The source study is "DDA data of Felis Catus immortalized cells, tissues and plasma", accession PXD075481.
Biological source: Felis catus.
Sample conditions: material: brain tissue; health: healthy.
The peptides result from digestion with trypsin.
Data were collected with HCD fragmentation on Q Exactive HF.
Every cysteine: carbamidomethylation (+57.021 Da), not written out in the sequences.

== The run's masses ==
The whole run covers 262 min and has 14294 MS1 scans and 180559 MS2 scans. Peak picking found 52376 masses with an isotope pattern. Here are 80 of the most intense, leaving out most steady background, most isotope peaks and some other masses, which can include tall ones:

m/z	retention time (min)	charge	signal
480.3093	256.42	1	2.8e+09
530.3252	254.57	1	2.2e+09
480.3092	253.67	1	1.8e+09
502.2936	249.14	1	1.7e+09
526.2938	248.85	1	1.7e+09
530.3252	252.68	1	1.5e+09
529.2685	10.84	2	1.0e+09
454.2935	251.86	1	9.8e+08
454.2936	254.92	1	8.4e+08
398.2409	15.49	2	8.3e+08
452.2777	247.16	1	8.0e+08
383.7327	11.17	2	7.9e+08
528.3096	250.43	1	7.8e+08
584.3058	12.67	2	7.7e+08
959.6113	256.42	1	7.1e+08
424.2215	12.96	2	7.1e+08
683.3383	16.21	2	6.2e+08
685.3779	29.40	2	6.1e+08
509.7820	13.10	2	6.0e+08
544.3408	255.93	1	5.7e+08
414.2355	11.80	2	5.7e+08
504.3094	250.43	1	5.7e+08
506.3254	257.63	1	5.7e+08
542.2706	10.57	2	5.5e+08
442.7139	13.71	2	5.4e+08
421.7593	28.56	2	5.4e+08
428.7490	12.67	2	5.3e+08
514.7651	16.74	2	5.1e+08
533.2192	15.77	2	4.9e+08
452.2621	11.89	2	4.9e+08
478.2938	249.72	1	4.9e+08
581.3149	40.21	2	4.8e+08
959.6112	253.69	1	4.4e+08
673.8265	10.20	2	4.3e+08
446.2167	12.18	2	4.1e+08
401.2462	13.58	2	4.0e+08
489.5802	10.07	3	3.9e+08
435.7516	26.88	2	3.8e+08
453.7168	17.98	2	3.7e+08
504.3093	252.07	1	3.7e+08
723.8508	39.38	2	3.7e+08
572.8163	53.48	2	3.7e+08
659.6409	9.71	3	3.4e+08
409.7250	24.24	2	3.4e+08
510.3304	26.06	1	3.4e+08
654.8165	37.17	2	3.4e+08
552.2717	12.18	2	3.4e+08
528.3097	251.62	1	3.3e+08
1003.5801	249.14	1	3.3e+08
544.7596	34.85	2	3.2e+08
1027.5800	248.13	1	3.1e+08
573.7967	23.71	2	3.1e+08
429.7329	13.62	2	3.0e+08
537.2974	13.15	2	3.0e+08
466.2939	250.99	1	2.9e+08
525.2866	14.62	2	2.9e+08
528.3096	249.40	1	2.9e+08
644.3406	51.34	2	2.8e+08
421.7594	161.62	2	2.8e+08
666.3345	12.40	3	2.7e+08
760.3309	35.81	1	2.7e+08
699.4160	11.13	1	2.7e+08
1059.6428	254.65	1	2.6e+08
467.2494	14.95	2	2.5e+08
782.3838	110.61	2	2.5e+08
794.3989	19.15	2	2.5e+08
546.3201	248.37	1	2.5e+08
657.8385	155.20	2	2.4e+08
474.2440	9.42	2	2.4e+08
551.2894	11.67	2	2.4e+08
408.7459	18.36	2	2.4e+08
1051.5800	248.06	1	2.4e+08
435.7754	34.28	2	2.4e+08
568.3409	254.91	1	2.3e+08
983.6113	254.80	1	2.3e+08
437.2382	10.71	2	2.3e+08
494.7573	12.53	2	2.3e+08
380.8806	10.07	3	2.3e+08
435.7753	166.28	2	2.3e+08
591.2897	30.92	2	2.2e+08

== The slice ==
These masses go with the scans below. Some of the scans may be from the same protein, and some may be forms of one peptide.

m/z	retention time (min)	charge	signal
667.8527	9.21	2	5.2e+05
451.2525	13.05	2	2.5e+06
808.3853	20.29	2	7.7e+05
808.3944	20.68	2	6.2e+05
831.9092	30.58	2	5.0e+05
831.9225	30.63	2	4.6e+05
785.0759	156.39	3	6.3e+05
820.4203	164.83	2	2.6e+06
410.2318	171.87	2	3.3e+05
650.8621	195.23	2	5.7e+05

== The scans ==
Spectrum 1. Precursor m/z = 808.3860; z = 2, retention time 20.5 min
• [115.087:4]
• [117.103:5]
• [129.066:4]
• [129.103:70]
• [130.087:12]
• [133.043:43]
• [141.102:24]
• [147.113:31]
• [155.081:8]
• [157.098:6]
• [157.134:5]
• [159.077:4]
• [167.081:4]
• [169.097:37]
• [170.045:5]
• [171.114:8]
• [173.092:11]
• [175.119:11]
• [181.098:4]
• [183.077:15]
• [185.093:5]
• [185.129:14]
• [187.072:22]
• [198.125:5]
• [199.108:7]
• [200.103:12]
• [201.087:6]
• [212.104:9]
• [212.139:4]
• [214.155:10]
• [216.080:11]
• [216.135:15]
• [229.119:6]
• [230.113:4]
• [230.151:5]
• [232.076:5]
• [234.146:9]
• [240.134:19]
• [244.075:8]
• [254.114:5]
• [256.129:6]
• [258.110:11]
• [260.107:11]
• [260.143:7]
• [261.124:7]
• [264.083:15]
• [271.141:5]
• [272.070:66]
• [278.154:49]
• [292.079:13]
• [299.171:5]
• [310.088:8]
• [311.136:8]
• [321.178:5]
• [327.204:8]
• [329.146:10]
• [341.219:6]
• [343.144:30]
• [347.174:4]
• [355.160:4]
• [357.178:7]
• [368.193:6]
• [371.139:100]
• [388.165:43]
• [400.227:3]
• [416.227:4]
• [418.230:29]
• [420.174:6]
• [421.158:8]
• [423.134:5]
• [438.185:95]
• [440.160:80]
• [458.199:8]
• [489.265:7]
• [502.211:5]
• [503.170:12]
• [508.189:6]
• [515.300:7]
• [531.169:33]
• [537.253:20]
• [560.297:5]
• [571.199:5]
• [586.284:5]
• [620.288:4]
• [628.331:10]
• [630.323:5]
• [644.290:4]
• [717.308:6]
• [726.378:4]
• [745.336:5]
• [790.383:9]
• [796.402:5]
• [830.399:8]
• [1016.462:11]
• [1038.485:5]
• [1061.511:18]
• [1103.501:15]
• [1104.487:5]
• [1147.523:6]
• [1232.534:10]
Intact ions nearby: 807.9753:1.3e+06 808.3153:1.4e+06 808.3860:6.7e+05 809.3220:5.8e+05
Possible peptides:
1) LAAQESGEAEDVSGPR (fairly confident, 90%)
Annotated peaks:
y11: 1103.501
b2: 185.129
y10: 1016.462
y1: 175.119
y12: 1232.534
y8: 830.399
y5: 515.300
y6: 630.323
a2: 157.134
y4: 416.227

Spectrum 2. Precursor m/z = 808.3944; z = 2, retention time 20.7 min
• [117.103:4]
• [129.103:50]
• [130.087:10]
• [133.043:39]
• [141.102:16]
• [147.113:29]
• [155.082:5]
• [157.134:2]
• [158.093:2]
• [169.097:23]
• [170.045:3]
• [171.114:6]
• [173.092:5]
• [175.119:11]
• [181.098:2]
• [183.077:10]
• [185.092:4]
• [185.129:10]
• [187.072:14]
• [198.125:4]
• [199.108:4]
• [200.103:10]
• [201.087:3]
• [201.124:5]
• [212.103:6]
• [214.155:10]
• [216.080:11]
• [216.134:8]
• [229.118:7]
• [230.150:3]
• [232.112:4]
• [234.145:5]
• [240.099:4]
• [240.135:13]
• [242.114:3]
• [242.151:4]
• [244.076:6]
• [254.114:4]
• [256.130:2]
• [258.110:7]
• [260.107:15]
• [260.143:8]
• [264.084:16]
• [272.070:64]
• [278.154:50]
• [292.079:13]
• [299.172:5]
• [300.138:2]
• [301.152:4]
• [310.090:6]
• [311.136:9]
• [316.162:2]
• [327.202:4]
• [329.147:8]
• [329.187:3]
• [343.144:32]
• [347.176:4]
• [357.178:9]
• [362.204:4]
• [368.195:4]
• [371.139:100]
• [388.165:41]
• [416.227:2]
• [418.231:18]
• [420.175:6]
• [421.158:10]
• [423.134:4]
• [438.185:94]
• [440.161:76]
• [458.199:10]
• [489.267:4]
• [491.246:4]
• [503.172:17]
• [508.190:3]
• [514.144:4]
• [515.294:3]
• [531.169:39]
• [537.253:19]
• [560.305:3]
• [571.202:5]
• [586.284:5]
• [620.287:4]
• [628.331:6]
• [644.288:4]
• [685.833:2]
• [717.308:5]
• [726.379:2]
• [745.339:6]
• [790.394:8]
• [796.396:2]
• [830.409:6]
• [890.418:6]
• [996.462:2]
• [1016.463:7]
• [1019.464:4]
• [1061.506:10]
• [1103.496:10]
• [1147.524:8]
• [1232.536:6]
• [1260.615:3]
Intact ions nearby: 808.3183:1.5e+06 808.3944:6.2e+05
The same precursor as scan 1 and at about the same time. Recurring here: that scan's b2, y1, y4, y5, y8, y10, y11 and y12.
Possible peptides:
1) LAAQESGEAEDVSGPR (fairly confident, 90%)
Annotated peaks:
y1: 175.119
y11: 1103.496
b2: 185.129
y10: 1016.463
y8: 830.409
y12: 1232.536
y5: 515.294
a2: 157.134
y1-NH3: 158.093
y4: 416.227

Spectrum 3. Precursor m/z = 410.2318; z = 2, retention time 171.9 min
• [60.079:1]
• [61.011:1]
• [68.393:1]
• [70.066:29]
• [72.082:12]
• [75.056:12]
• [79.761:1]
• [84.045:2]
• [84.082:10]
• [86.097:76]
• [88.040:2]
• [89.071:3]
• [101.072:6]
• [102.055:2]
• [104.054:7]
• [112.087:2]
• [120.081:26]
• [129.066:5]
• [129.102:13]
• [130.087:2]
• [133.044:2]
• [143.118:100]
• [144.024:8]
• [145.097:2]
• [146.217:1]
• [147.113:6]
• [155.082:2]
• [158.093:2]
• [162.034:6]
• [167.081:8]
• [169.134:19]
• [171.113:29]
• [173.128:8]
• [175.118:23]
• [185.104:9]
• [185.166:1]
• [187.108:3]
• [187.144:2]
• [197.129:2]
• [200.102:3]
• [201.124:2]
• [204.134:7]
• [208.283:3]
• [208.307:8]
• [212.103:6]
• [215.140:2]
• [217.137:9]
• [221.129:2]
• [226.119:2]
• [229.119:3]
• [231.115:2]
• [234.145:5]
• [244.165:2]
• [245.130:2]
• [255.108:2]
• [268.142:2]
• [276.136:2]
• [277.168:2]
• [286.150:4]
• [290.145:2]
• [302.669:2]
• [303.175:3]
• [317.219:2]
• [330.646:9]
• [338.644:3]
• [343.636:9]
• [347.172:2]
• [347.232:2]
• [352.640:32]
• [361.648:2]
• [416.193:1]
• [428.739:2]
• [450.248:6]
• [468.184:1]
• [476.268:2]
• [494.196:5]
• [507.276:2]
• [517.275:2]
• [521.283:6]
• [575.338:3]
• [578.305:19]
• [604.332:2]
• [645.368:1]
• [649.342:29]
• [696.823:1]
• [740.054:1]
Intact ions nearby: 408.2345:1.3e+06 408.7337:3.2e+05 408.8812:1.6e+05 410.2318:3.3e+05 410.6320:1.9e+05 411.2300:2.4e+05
Possible peptides:
1) GIAGAFQR (confident, 99%)
Annotated peaks:
a2: 143.118
Imm-L/I: 86.097
b2: 171.113
y6: 649.342
Imm-F: 120.081
y1: 175.118
y5: 578.305
Imm-Q: 101.072
y4: 521.283
y3: 450.248
int(AG): 129.066
y2-NH3: 286.150
int(AGA): 200.102
y2: 303.175
Imm-Q-NH3: 84.045
b6: 517.275
y1-NH3: 158.093
int(FQ): 276.136
Imm-R-NH3: 112.087
int(AFQ): 347.172

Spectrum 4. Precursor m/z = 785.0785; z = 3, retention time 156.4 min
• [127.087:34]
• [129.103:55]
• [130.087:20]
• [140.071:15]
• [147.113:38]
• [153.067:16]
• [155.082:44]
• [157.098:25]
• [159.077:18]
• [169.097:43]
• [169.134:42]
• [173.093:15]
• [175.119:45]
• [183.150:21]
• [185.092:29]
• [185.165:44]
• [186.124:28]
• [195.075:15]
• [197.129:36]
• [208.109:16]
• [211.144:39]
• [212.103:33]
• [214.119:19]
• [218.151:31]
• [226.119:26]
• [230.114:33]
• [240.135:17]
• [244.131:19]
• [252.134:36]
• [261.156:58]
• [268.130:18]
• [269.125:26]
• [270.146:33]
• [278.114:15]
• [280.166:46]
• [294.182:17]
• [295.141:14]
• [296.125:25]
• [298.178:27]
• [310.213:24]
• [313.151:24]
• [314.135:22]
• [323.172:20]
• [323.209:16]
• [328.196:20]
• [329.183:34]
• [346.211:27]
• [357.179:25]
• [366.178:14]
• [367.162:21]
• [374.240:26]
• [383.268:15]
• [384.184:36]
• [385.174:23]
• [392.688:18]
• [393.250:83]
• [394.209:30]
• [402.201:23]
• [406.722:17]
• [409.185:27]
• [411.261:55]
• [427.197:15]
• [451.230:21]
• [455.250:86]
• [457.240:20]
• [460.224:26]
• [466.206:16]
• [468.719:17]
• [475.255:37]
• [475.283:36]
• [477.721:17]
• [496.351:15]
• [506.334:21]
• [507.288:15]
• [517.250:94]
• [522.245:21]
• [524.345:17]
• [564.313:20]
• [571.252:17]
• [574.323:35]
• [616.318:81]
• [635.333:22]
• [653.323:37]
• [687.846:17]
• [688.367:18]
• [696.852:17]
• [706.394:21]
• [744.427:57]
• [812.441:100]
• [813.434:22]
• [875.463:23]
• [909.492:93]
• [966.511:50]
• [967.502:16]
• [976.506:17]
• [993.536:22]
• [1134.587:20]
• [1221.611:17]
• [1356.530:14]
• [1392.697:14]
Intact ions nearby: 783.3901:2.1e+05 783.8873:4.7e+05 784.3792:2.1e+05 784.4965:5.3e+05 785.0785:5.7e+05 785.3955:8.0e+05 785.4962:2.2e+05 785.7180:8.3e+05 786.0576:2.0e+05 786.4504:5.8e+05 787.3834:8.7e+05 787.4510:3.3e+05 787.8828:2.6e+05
Possible peptides:
1) GVVGPGPAAIAAPGGGGTGPPVVGGGGGGR (fairly confident, 90%)
Annotated peaks:
y10: 812.441
y7: 517.250
y11: 909.492
y11^2: 455.250
int(PPVV): 393.250
y8: 616.318
a2: 129.103
y12: 966.511
y1: 175.119
y12-NH3^2: 475.255
int(PGP): 252.134
int(GPG): 212.103
int(PGPAA): 394.209
y6: 460.224
int(GPA): 226.119
int(PGGG): 269.125
b2: 157.098
int(GTGP): 313.151
b9: 706.394
b7: 564.313
int(PGPA): 323.172
int(VGG): 214.119
y18^2: 696.852
int(PPV): 294.182
y10^2: 406.722
y18-H2O^2: 687.846
int(PAA): 240.135
y16-NH3: 1221.611
int(PGGGGT): 427.197
y18: 1392.697
Probably co-isolated: QTTAPATMSTAASGTTMGLVEQAK, 3+, precursor 785.06. Ions: y1 147.113, y2 218.151, b2 230.114, y3 346.211, b4 402.201, y5 574.323, y7 744.427, y8 875.463, y11 1134.587

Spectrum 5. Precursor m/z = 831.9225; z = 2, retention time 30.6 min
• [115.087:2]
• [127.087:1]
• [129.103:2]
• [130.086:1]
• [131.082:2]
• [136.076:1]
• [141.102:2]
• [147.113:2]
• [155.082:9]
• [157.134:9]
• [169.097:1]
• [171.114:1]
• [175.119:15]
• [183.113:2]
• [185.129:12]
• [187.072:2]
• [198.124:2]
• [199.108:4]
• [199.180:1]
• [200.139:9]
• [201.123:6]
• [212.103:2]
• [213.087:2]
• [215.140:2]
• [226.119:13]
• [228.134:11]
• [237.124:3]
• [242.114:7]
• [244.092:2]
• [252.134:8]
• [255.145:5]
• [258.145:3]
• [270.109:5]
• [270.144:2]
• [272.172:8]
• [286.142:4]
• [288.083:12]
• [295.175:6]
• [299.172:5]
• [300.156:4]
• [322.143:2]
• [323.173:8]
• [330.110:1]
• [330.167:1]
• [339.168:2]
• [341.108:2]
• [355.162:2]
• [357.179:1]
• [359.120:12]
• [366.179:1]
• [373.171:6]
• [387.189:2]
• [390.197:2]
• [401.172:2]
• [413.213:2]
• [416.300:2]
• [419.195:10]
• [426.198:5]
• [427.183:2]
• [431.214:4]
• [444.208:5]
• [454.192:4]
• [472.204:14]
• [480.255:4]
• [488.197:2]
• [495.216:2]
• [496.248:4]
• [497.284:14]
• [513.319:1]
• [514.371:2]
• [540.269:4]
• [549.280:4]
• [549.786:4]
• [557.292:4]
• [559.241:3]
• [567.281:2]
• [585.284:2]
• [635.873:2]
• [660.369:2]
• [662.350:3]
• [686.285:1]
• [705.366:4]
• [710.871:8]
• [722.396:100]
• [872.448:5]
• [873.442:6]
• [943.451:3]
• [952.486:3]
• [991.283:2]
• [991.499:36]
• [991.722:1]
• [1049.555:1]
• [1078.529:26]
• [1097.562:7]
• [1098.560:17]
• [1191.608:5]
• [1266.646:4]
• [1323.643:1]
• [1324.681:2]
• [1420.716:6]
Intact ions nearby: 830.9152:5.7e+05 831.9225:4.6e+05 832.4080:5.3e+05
Possible peptides:
1) LADGDISPGDPQPQPR (fairly confident, 90%)
Annotated peaks:
y6: 722.396
y9: 991.499
y10: 1078.529
y1: 175.119
y4: 497.284
b5: 472.204
int(PQ): 226.119
int(ADGD): 359.120
int(DGD): 288.083
b2: 185.129
int(PG): 155.082
a2: 157.134
int(PQP): 323.173
y2: 272.172
int(SPG): 242.114
int(GDIS): 373.171
int(IS): 201.123
y11: 1191.608
a5: 444.208
y2-NH3: 255.145
int(PGD): 270.109
b5-H2O: 454.192
a6: 557.292
int(GDI): 286.142
y9^2: 496.248
b3: 300.156
y6-NH3: 705.366
y4-NH3: 480.255
b6: 585.284
int(ADG): 244.092
int(DP): 213.087
b4-H2O: 339.168
int(AD): 187.072
int(IS-H2O): 183.113
b6-H2O: 567.281
int(PQ-CO): 198.124
int(PG-CO): 127.087
b4: 357.179

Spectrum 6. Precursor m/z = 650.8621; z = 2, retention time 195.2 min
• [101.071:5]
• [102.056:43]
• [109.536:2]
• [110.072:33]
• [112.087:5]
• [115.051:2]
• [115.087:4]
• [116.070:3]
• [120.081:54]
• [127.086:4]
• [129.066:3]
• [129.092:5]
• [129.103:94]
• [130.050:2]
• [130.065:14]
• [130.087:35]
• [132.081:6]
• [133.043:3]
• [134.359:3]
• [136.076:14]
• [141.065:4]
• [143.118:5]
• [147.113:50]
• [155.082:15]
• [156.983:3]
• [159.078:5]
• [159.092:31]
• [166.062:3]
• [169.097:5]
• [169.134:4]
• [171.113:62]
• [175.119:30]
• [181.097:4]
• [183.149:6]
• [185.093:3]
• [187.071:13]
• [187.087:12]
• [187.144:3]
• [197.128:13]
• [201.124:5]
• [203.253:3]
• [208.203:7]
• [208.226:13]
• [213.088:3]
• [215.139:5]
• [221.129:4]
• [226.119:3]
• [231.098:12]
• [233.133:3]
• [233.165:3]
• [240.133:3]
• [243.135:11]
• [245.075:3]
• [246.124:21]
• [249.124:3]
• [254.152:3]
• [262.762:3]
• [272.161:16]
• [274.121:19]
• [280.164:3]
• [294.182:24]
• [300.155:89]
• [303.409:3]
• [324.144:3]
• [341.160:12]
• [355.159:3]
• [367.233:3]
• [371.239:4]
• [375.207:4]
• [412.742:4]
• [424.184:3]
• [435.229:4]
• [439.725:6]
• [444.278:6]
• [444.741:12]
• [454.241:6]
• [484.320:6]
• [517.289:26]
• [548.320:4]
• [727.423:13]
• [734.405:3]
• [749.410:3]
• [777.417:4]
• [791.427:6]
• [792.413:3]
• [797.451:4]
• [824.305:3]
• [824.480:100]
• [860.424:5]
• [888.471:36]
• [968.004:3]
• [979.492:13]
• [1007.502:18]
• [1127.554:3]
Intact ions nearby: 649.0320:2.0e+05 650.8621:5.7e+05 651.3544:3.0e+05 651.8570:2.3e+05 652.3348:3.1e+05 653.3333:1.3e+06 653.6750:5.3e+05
Possible peptides:
1) LGELPGWILM[Oxidation]R (confident, 99%)
Annotated peaks:
y7-CH4SO: 824.480
b3: 300.155
b2: 171.113
Imm-E: 102.056
y7: 888.471
Imm-W: 159.092
y1: 175.119
a3: 272.161
y6-CH4SO: 727.423
y7^2: 444.741
int(PGW): 341.160
int(LPGW): 454.241
y6: 791.427
Imm-R-NH3: 112.087
a2: 143.118
y3-CH4SO: 371.239
y7-CH4SO^2: 412.742
y4: 548.320
y5: 734.405

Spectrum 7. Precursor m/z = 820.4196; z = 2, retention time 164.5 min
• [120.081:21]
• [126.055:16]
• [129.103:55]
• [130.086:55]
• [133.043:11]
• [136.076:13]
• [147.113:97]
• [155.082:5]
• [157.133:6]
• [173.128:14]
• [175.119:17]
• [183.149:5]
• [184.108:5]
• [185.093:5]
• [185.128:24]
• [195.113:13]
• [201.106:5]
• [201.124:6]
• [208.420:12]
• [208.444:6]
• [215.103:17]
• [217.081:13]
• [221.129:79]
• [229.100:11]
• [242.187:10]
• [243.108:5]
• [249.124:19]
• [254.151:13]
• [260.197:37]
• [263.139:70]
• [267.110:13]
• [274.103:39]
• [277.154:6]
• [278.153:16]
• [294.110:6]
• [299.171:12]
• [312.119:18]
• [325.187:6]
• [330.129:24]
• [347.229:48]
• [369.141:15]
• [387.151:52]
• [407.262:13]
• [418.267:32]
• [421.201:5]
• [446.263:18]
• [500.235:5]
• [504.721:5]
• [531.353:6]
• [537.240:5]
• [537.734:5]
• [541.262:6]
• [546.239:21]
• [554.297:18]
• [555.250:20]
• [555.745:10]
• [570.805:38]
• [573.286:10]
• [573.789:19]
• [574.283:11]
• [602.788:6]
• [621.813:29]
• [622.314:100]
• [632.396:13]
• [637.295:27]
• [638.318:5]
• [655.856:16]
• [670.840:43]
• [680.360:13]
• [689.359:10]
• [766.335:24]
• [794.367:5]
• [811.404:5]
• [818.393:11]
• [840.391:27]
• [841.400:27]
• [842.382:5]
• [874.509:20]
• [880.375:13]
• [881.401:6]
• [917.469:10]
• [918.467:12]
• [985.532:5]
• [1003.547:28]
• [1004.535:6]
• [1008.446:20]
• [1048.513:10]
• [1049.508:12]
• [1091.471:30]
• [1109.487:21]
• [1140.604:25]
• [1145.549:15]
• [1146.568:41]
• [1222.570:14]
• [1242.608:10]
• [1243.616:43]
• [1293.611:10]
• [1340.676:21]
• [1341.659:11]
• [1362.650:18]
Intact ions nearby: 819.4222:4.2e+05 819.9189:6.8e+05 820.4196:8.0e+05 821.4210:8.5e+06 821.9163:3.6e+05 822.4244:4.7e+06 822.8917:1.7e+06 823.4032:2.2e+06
Possible peptides:
1) [Acetyl]-ATDGLHENQTLASLK (confident, 99%)
Annotated peaks:
y1: 147.113
y1-H2O: 129.103
y1-NH3: 130.086
b4: 387.151
y3: 347.229
int(TDG): 274.103
y10^2: 570.805
y2: 260.197
y4: 418.267
b10-H2O: 1091.471
y9: 1003.547
b6: 637.295
y10: 1140.604
b7: 766.335
b3: 330.129
int(LA): 185.128
b10-H2O^2: 546.239
b10: 1109.487
b10^2: 555.250
y8: 874.509
b9: 1008.446
b3-H2O: 312.119
b2: 215.103
y12^2: 655.856
b4-H2O: 369.141
int(SL-CO): 173.128
b11: 1222.570
int(HE): 267.110
y6: 632.396
int(TD): 217.081
b8: 880.375
b12: 1293.611
y2-H2O: 242.187
int(SL): 201.124
y5: 531.353
int(LA-CO): 157.133
b11-H2O^2: 602.788
b5: 500.235
y9-H2O: 985.532
b9^2: 504.721
prec-H2O^2: 811.404
int(NQ): 243.108

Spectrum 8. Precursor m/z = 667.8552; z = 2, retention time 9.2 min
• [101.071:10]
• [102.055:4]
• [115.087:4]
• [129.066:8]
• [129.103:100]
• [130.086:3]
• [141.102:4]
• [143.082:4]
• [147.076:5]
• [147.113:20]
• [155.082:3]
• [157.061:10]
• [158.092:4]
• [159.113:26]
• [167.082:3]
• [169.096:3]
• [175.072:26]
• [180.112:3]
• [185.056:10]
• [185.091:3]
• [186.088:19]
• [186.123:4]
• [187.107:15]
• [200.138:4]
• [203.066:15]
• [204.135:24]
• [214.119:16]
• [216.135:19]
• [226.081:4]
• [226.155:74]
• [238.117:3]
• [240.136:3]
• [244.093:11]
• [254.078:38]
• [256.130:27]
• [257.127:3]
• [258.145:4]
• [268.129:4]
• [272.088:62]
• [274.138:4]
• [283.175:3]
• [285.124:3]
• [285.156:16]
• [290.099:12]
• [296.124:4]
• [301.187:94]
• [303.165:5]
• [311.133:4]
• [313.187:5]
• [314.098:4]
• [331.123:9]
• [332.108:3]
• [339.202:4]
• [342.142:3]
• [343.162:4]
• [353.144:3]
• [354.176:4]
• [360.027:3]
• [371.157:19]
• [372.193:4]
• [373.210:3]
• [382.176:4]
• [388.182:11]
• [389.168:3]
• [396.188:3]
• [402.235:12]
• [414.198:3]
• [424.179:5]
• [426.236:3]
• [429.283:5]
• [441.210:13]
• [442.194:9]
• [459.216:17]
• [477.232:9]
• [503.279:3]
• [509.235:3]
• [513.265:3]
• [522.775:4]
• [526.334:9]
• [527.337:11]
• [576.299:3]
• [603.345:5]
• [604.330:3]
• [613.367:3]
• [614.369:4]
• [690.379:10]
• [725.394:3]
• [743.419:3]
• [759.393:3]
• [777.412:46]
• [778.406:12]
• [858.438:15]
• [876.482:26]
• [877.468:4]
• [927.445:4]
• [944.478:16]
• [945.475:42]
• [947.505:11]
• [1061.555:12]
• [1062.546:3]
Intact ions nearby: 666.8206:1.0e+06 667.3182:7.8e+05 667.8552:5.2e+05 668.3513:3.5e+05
Possible peptides:
1) SSVNAVSSSSKPGK (confident, 99%)
Annotated peaks:
y1-H2O: 129.103
y3: 301.187
y8: 777.412
b3-H2O: 256.130
b2: 175.072
y9: 876.482
y2: 204.135
y1: 147.113
b4-NH3: 371.157
b5: 459.216
int(VNA): 285.156
y2-NH3: 187.107
b5-H2O: 441.210
y11: 1061.555
y10: 947.505
b4: 388.182
b2-H2O: 157.061
y7: 690.379
b5-NH3: 442.194
int(SKP): 313.187
y4: 429.283
y6: 603.345
a2: 147.076
int(SSK): 303.165
y11-NH3^2: 522.775
int(AVS): 258.145
b3: 274.138
y2-H2O: 186.123
y3-H2O: 283.175
int(AVS-H2O): 240.136
y1-NH3: 130.086
y8-H2O: 759.393

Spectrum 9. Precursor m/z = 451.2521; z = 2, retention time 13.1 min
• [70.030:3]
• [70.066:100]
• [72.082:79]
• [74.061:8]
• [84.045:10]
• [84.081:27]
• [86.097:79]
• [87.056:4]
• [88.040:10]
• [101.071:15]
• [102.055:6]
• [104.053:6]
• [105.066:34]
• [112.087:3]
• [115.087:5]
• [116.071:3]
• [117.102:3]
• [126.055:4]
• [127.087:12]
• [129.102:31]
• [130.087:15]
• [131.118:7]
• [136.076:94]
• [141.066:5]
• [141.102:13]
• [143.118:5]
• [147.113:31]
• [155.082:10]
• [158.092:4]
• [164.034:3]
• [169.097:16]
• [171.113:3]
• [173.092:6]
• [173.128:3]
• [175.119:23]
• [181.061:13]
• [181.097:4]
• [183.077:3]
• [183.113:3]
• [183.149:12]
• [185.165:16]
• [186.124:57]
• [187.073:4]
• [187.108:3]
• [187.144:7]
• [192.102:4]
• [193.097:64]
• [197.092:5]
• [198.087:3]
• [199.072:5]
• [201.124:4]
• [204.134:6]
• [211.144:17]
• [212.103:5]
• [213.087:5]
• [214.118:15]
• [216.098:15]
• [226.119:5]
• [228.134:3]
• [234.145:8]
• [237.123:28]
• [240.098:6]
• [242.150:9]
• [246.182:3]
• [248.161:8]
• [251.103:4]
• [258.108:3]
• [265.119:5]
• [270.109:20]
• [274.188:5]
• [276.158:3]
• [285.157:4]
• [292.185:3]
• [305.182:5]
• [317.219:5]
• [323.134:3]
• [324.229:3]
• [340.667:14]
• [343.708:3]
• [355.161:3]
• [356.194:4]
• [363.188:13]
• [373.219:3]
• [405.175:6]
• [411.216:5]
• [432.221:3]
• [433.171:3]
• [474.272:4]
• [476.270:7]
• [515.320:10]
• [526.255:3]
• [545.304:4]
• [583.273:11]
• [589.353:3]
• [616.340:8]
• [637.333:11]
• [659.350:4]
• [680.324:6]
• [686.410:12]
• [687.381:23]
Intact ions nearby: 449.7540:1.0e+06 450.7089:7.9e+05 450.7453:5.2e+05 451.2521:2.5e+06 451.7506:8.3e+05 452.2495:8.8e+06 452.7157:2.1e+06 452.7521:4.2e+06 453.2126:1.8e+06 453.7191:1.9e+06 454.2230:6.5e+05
Possible peptides:
1) SQPLISEK (confident, 99%)
Annotated peaks:
Imm-P: 70.066
Imm-L/I: 86.097
y1-H2O: 129.102
y1: 147.113
Imm-K-NH3: 84.081
y1-NH3: 130.087
Imm-Q: 101.071
b2: 216.098
y3: 363.188
y6: 686.410
Imm-E-H2O: 84.045
y4: 476.270
Imm-E: 102.055
b2-NH3: 199.072
a3: 285.157
int(PLI): 324.229
y6^2: 343.708
y5: 589.353
y2: 276.158
b2-H2O: 198.087
Probably co-isolated: NVAALQER, 2+, precursor 450.75. Ions: y1 175.119, b2 214.118, b4 356.194, y3 432.221, y4 545.304, y5 616.340, y6 687.381

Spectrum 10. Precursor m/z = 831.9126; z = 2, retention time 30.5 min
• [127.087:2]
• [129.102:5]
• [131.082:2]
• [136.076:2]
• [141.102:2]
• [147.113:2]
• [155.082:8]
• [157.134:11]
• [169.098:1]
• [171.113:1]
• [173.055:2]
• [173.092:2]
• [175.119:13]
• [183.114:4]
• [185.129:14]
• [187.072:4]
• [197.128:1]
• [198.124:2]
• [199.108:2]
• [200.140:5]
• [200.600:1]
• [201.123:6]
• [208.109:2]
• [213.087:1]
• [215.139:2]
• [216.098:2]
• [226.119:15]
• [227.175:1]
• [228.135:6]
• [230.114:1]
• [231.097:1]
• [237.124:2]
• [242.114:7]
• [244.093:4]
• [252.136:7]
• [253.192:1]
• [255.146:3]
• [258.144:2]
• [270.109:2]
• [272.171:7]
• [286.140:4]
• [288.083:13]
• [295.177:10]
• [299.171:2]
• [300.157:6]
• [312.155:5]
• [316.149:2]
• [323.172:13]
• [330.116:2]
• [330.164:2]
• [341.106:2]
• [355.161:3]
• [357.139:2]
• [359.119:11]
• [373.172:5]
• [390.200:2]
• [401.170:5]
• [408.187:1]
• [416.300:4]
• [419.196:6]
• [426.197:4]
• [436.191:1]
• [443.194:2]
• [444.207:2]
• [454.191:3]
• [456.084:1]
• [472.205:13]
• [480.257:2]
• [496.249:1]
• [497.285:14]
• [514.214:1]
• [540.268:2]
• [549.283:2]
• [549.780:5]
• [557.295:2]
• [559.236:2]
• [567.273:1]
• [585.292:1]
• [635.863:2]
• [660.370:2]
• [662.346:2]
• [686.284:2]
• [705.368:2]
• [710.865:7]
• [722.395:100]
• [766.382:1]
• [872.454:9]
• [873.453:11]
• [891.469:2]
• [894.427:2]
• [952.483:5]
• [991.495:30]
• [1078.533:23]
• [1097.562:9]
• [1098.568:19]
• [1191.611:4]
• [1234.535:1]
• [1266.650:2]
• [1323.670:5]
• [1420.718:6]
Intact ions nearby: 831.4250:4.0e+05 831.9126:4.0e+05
The same precursor as scan 5 and at about the same time. The peaks in common include that scan's y1, y2, y4, y6, y9, y9^2, y10 and y11.
Possible peptides:
1) LADGDISPGDPQPQPR (confident, 99%)
Annotated peaks:
y6: 722.395
y9: 991.495
y10: 1078.533
int(PQ): 226.119
b2: 185.129
y4: 497.285
y1: 175.119
b5: 472.205
int(PQP): 323.172
int(DGD): 288.083
int(ADGD): 359.119
a2: 157.134
int(PG): 155.082
int(SPG): 242.114
y2: 272.171
int(IS): 201.123
b3: 300.157
int(GDIS): 373.172
int(DGDI): 401.170
y11: 1191.611
int(GDI): 286.140
int(AD): 187.072
int(IS-H2O): 183.114
int(ADG): 244.093
b5-H2O: 454.191
y2-NH3: 255.146
y4-NH3: 480.257
a6: 557.295
y6-NH3: 705.368
int(PGD): 270.109
int(SPGD): 357.139
int(PQ-CO): 198.124
a5: 444.207
int(DG): 173.055
int(DIS): 316.149
int(PG-CO): 127.087
b6: 585.292
y9^2: 496.249
b6-H2O: 567.273
int(DP): 213.087

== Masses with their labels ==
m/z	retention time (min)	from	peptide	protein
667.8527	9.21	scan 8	SSVNAVSSSSKPGK	FAM21/CAPZIP domain-containing protein (A0ABI7WTT3)
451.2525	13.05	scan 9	SQPLISEK	FAM21/CAPZIP domain-containing protein (A0ABI7WTT3)
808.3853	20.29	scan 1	LAAQESGEAEDVSGPR	FAM21/CAPZIP domain-containing protein (A0ABI7WTT3)
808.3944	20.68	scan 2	LAAQESGEAEDVSGPR	FAM21/CAPZIP domain-containing protein (A0ABI7WTT3)
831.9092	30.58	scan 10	LADGDISPGDPQPQPR	FAM21/CAPZIP domain-containing protein (A0ABI7WTT3)
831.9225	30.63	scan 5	LADGDISPGDPQPQPR	FAM21/CAPZIP domain-containing protein (A0ABI7WTT3)
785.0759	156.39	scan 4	GVVGPGPAAIAAPGGGGTGPPVVGGGGGGR	OSBP
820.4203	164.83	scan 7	[Acetyl]-ATDGLHENQTLASLK	GNB5
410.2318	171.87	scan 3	GIAGAFQR	ATP5MF
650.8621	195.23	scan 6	LGELPGWILM[Oxidation]R	ATP5MF

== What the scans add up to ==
- Scans 1, 2, 5, 8, 9 and 10: 4 peptides of FAM21/CAPZIP domain-containing protein (LOC101096765, A0ABI7WTT3). These scans cover residues 382-395, 884-891, 1040-1055 and 1061-1076 of its 1332 residues.
- Scans 3 and 6: 2 peptides of ATP synthase F(0) complex subunit f, mitochondrial (ATP5MF, A0ABI7WET9). These scans cover residues 65-75 and 81-88 of its 136 residues.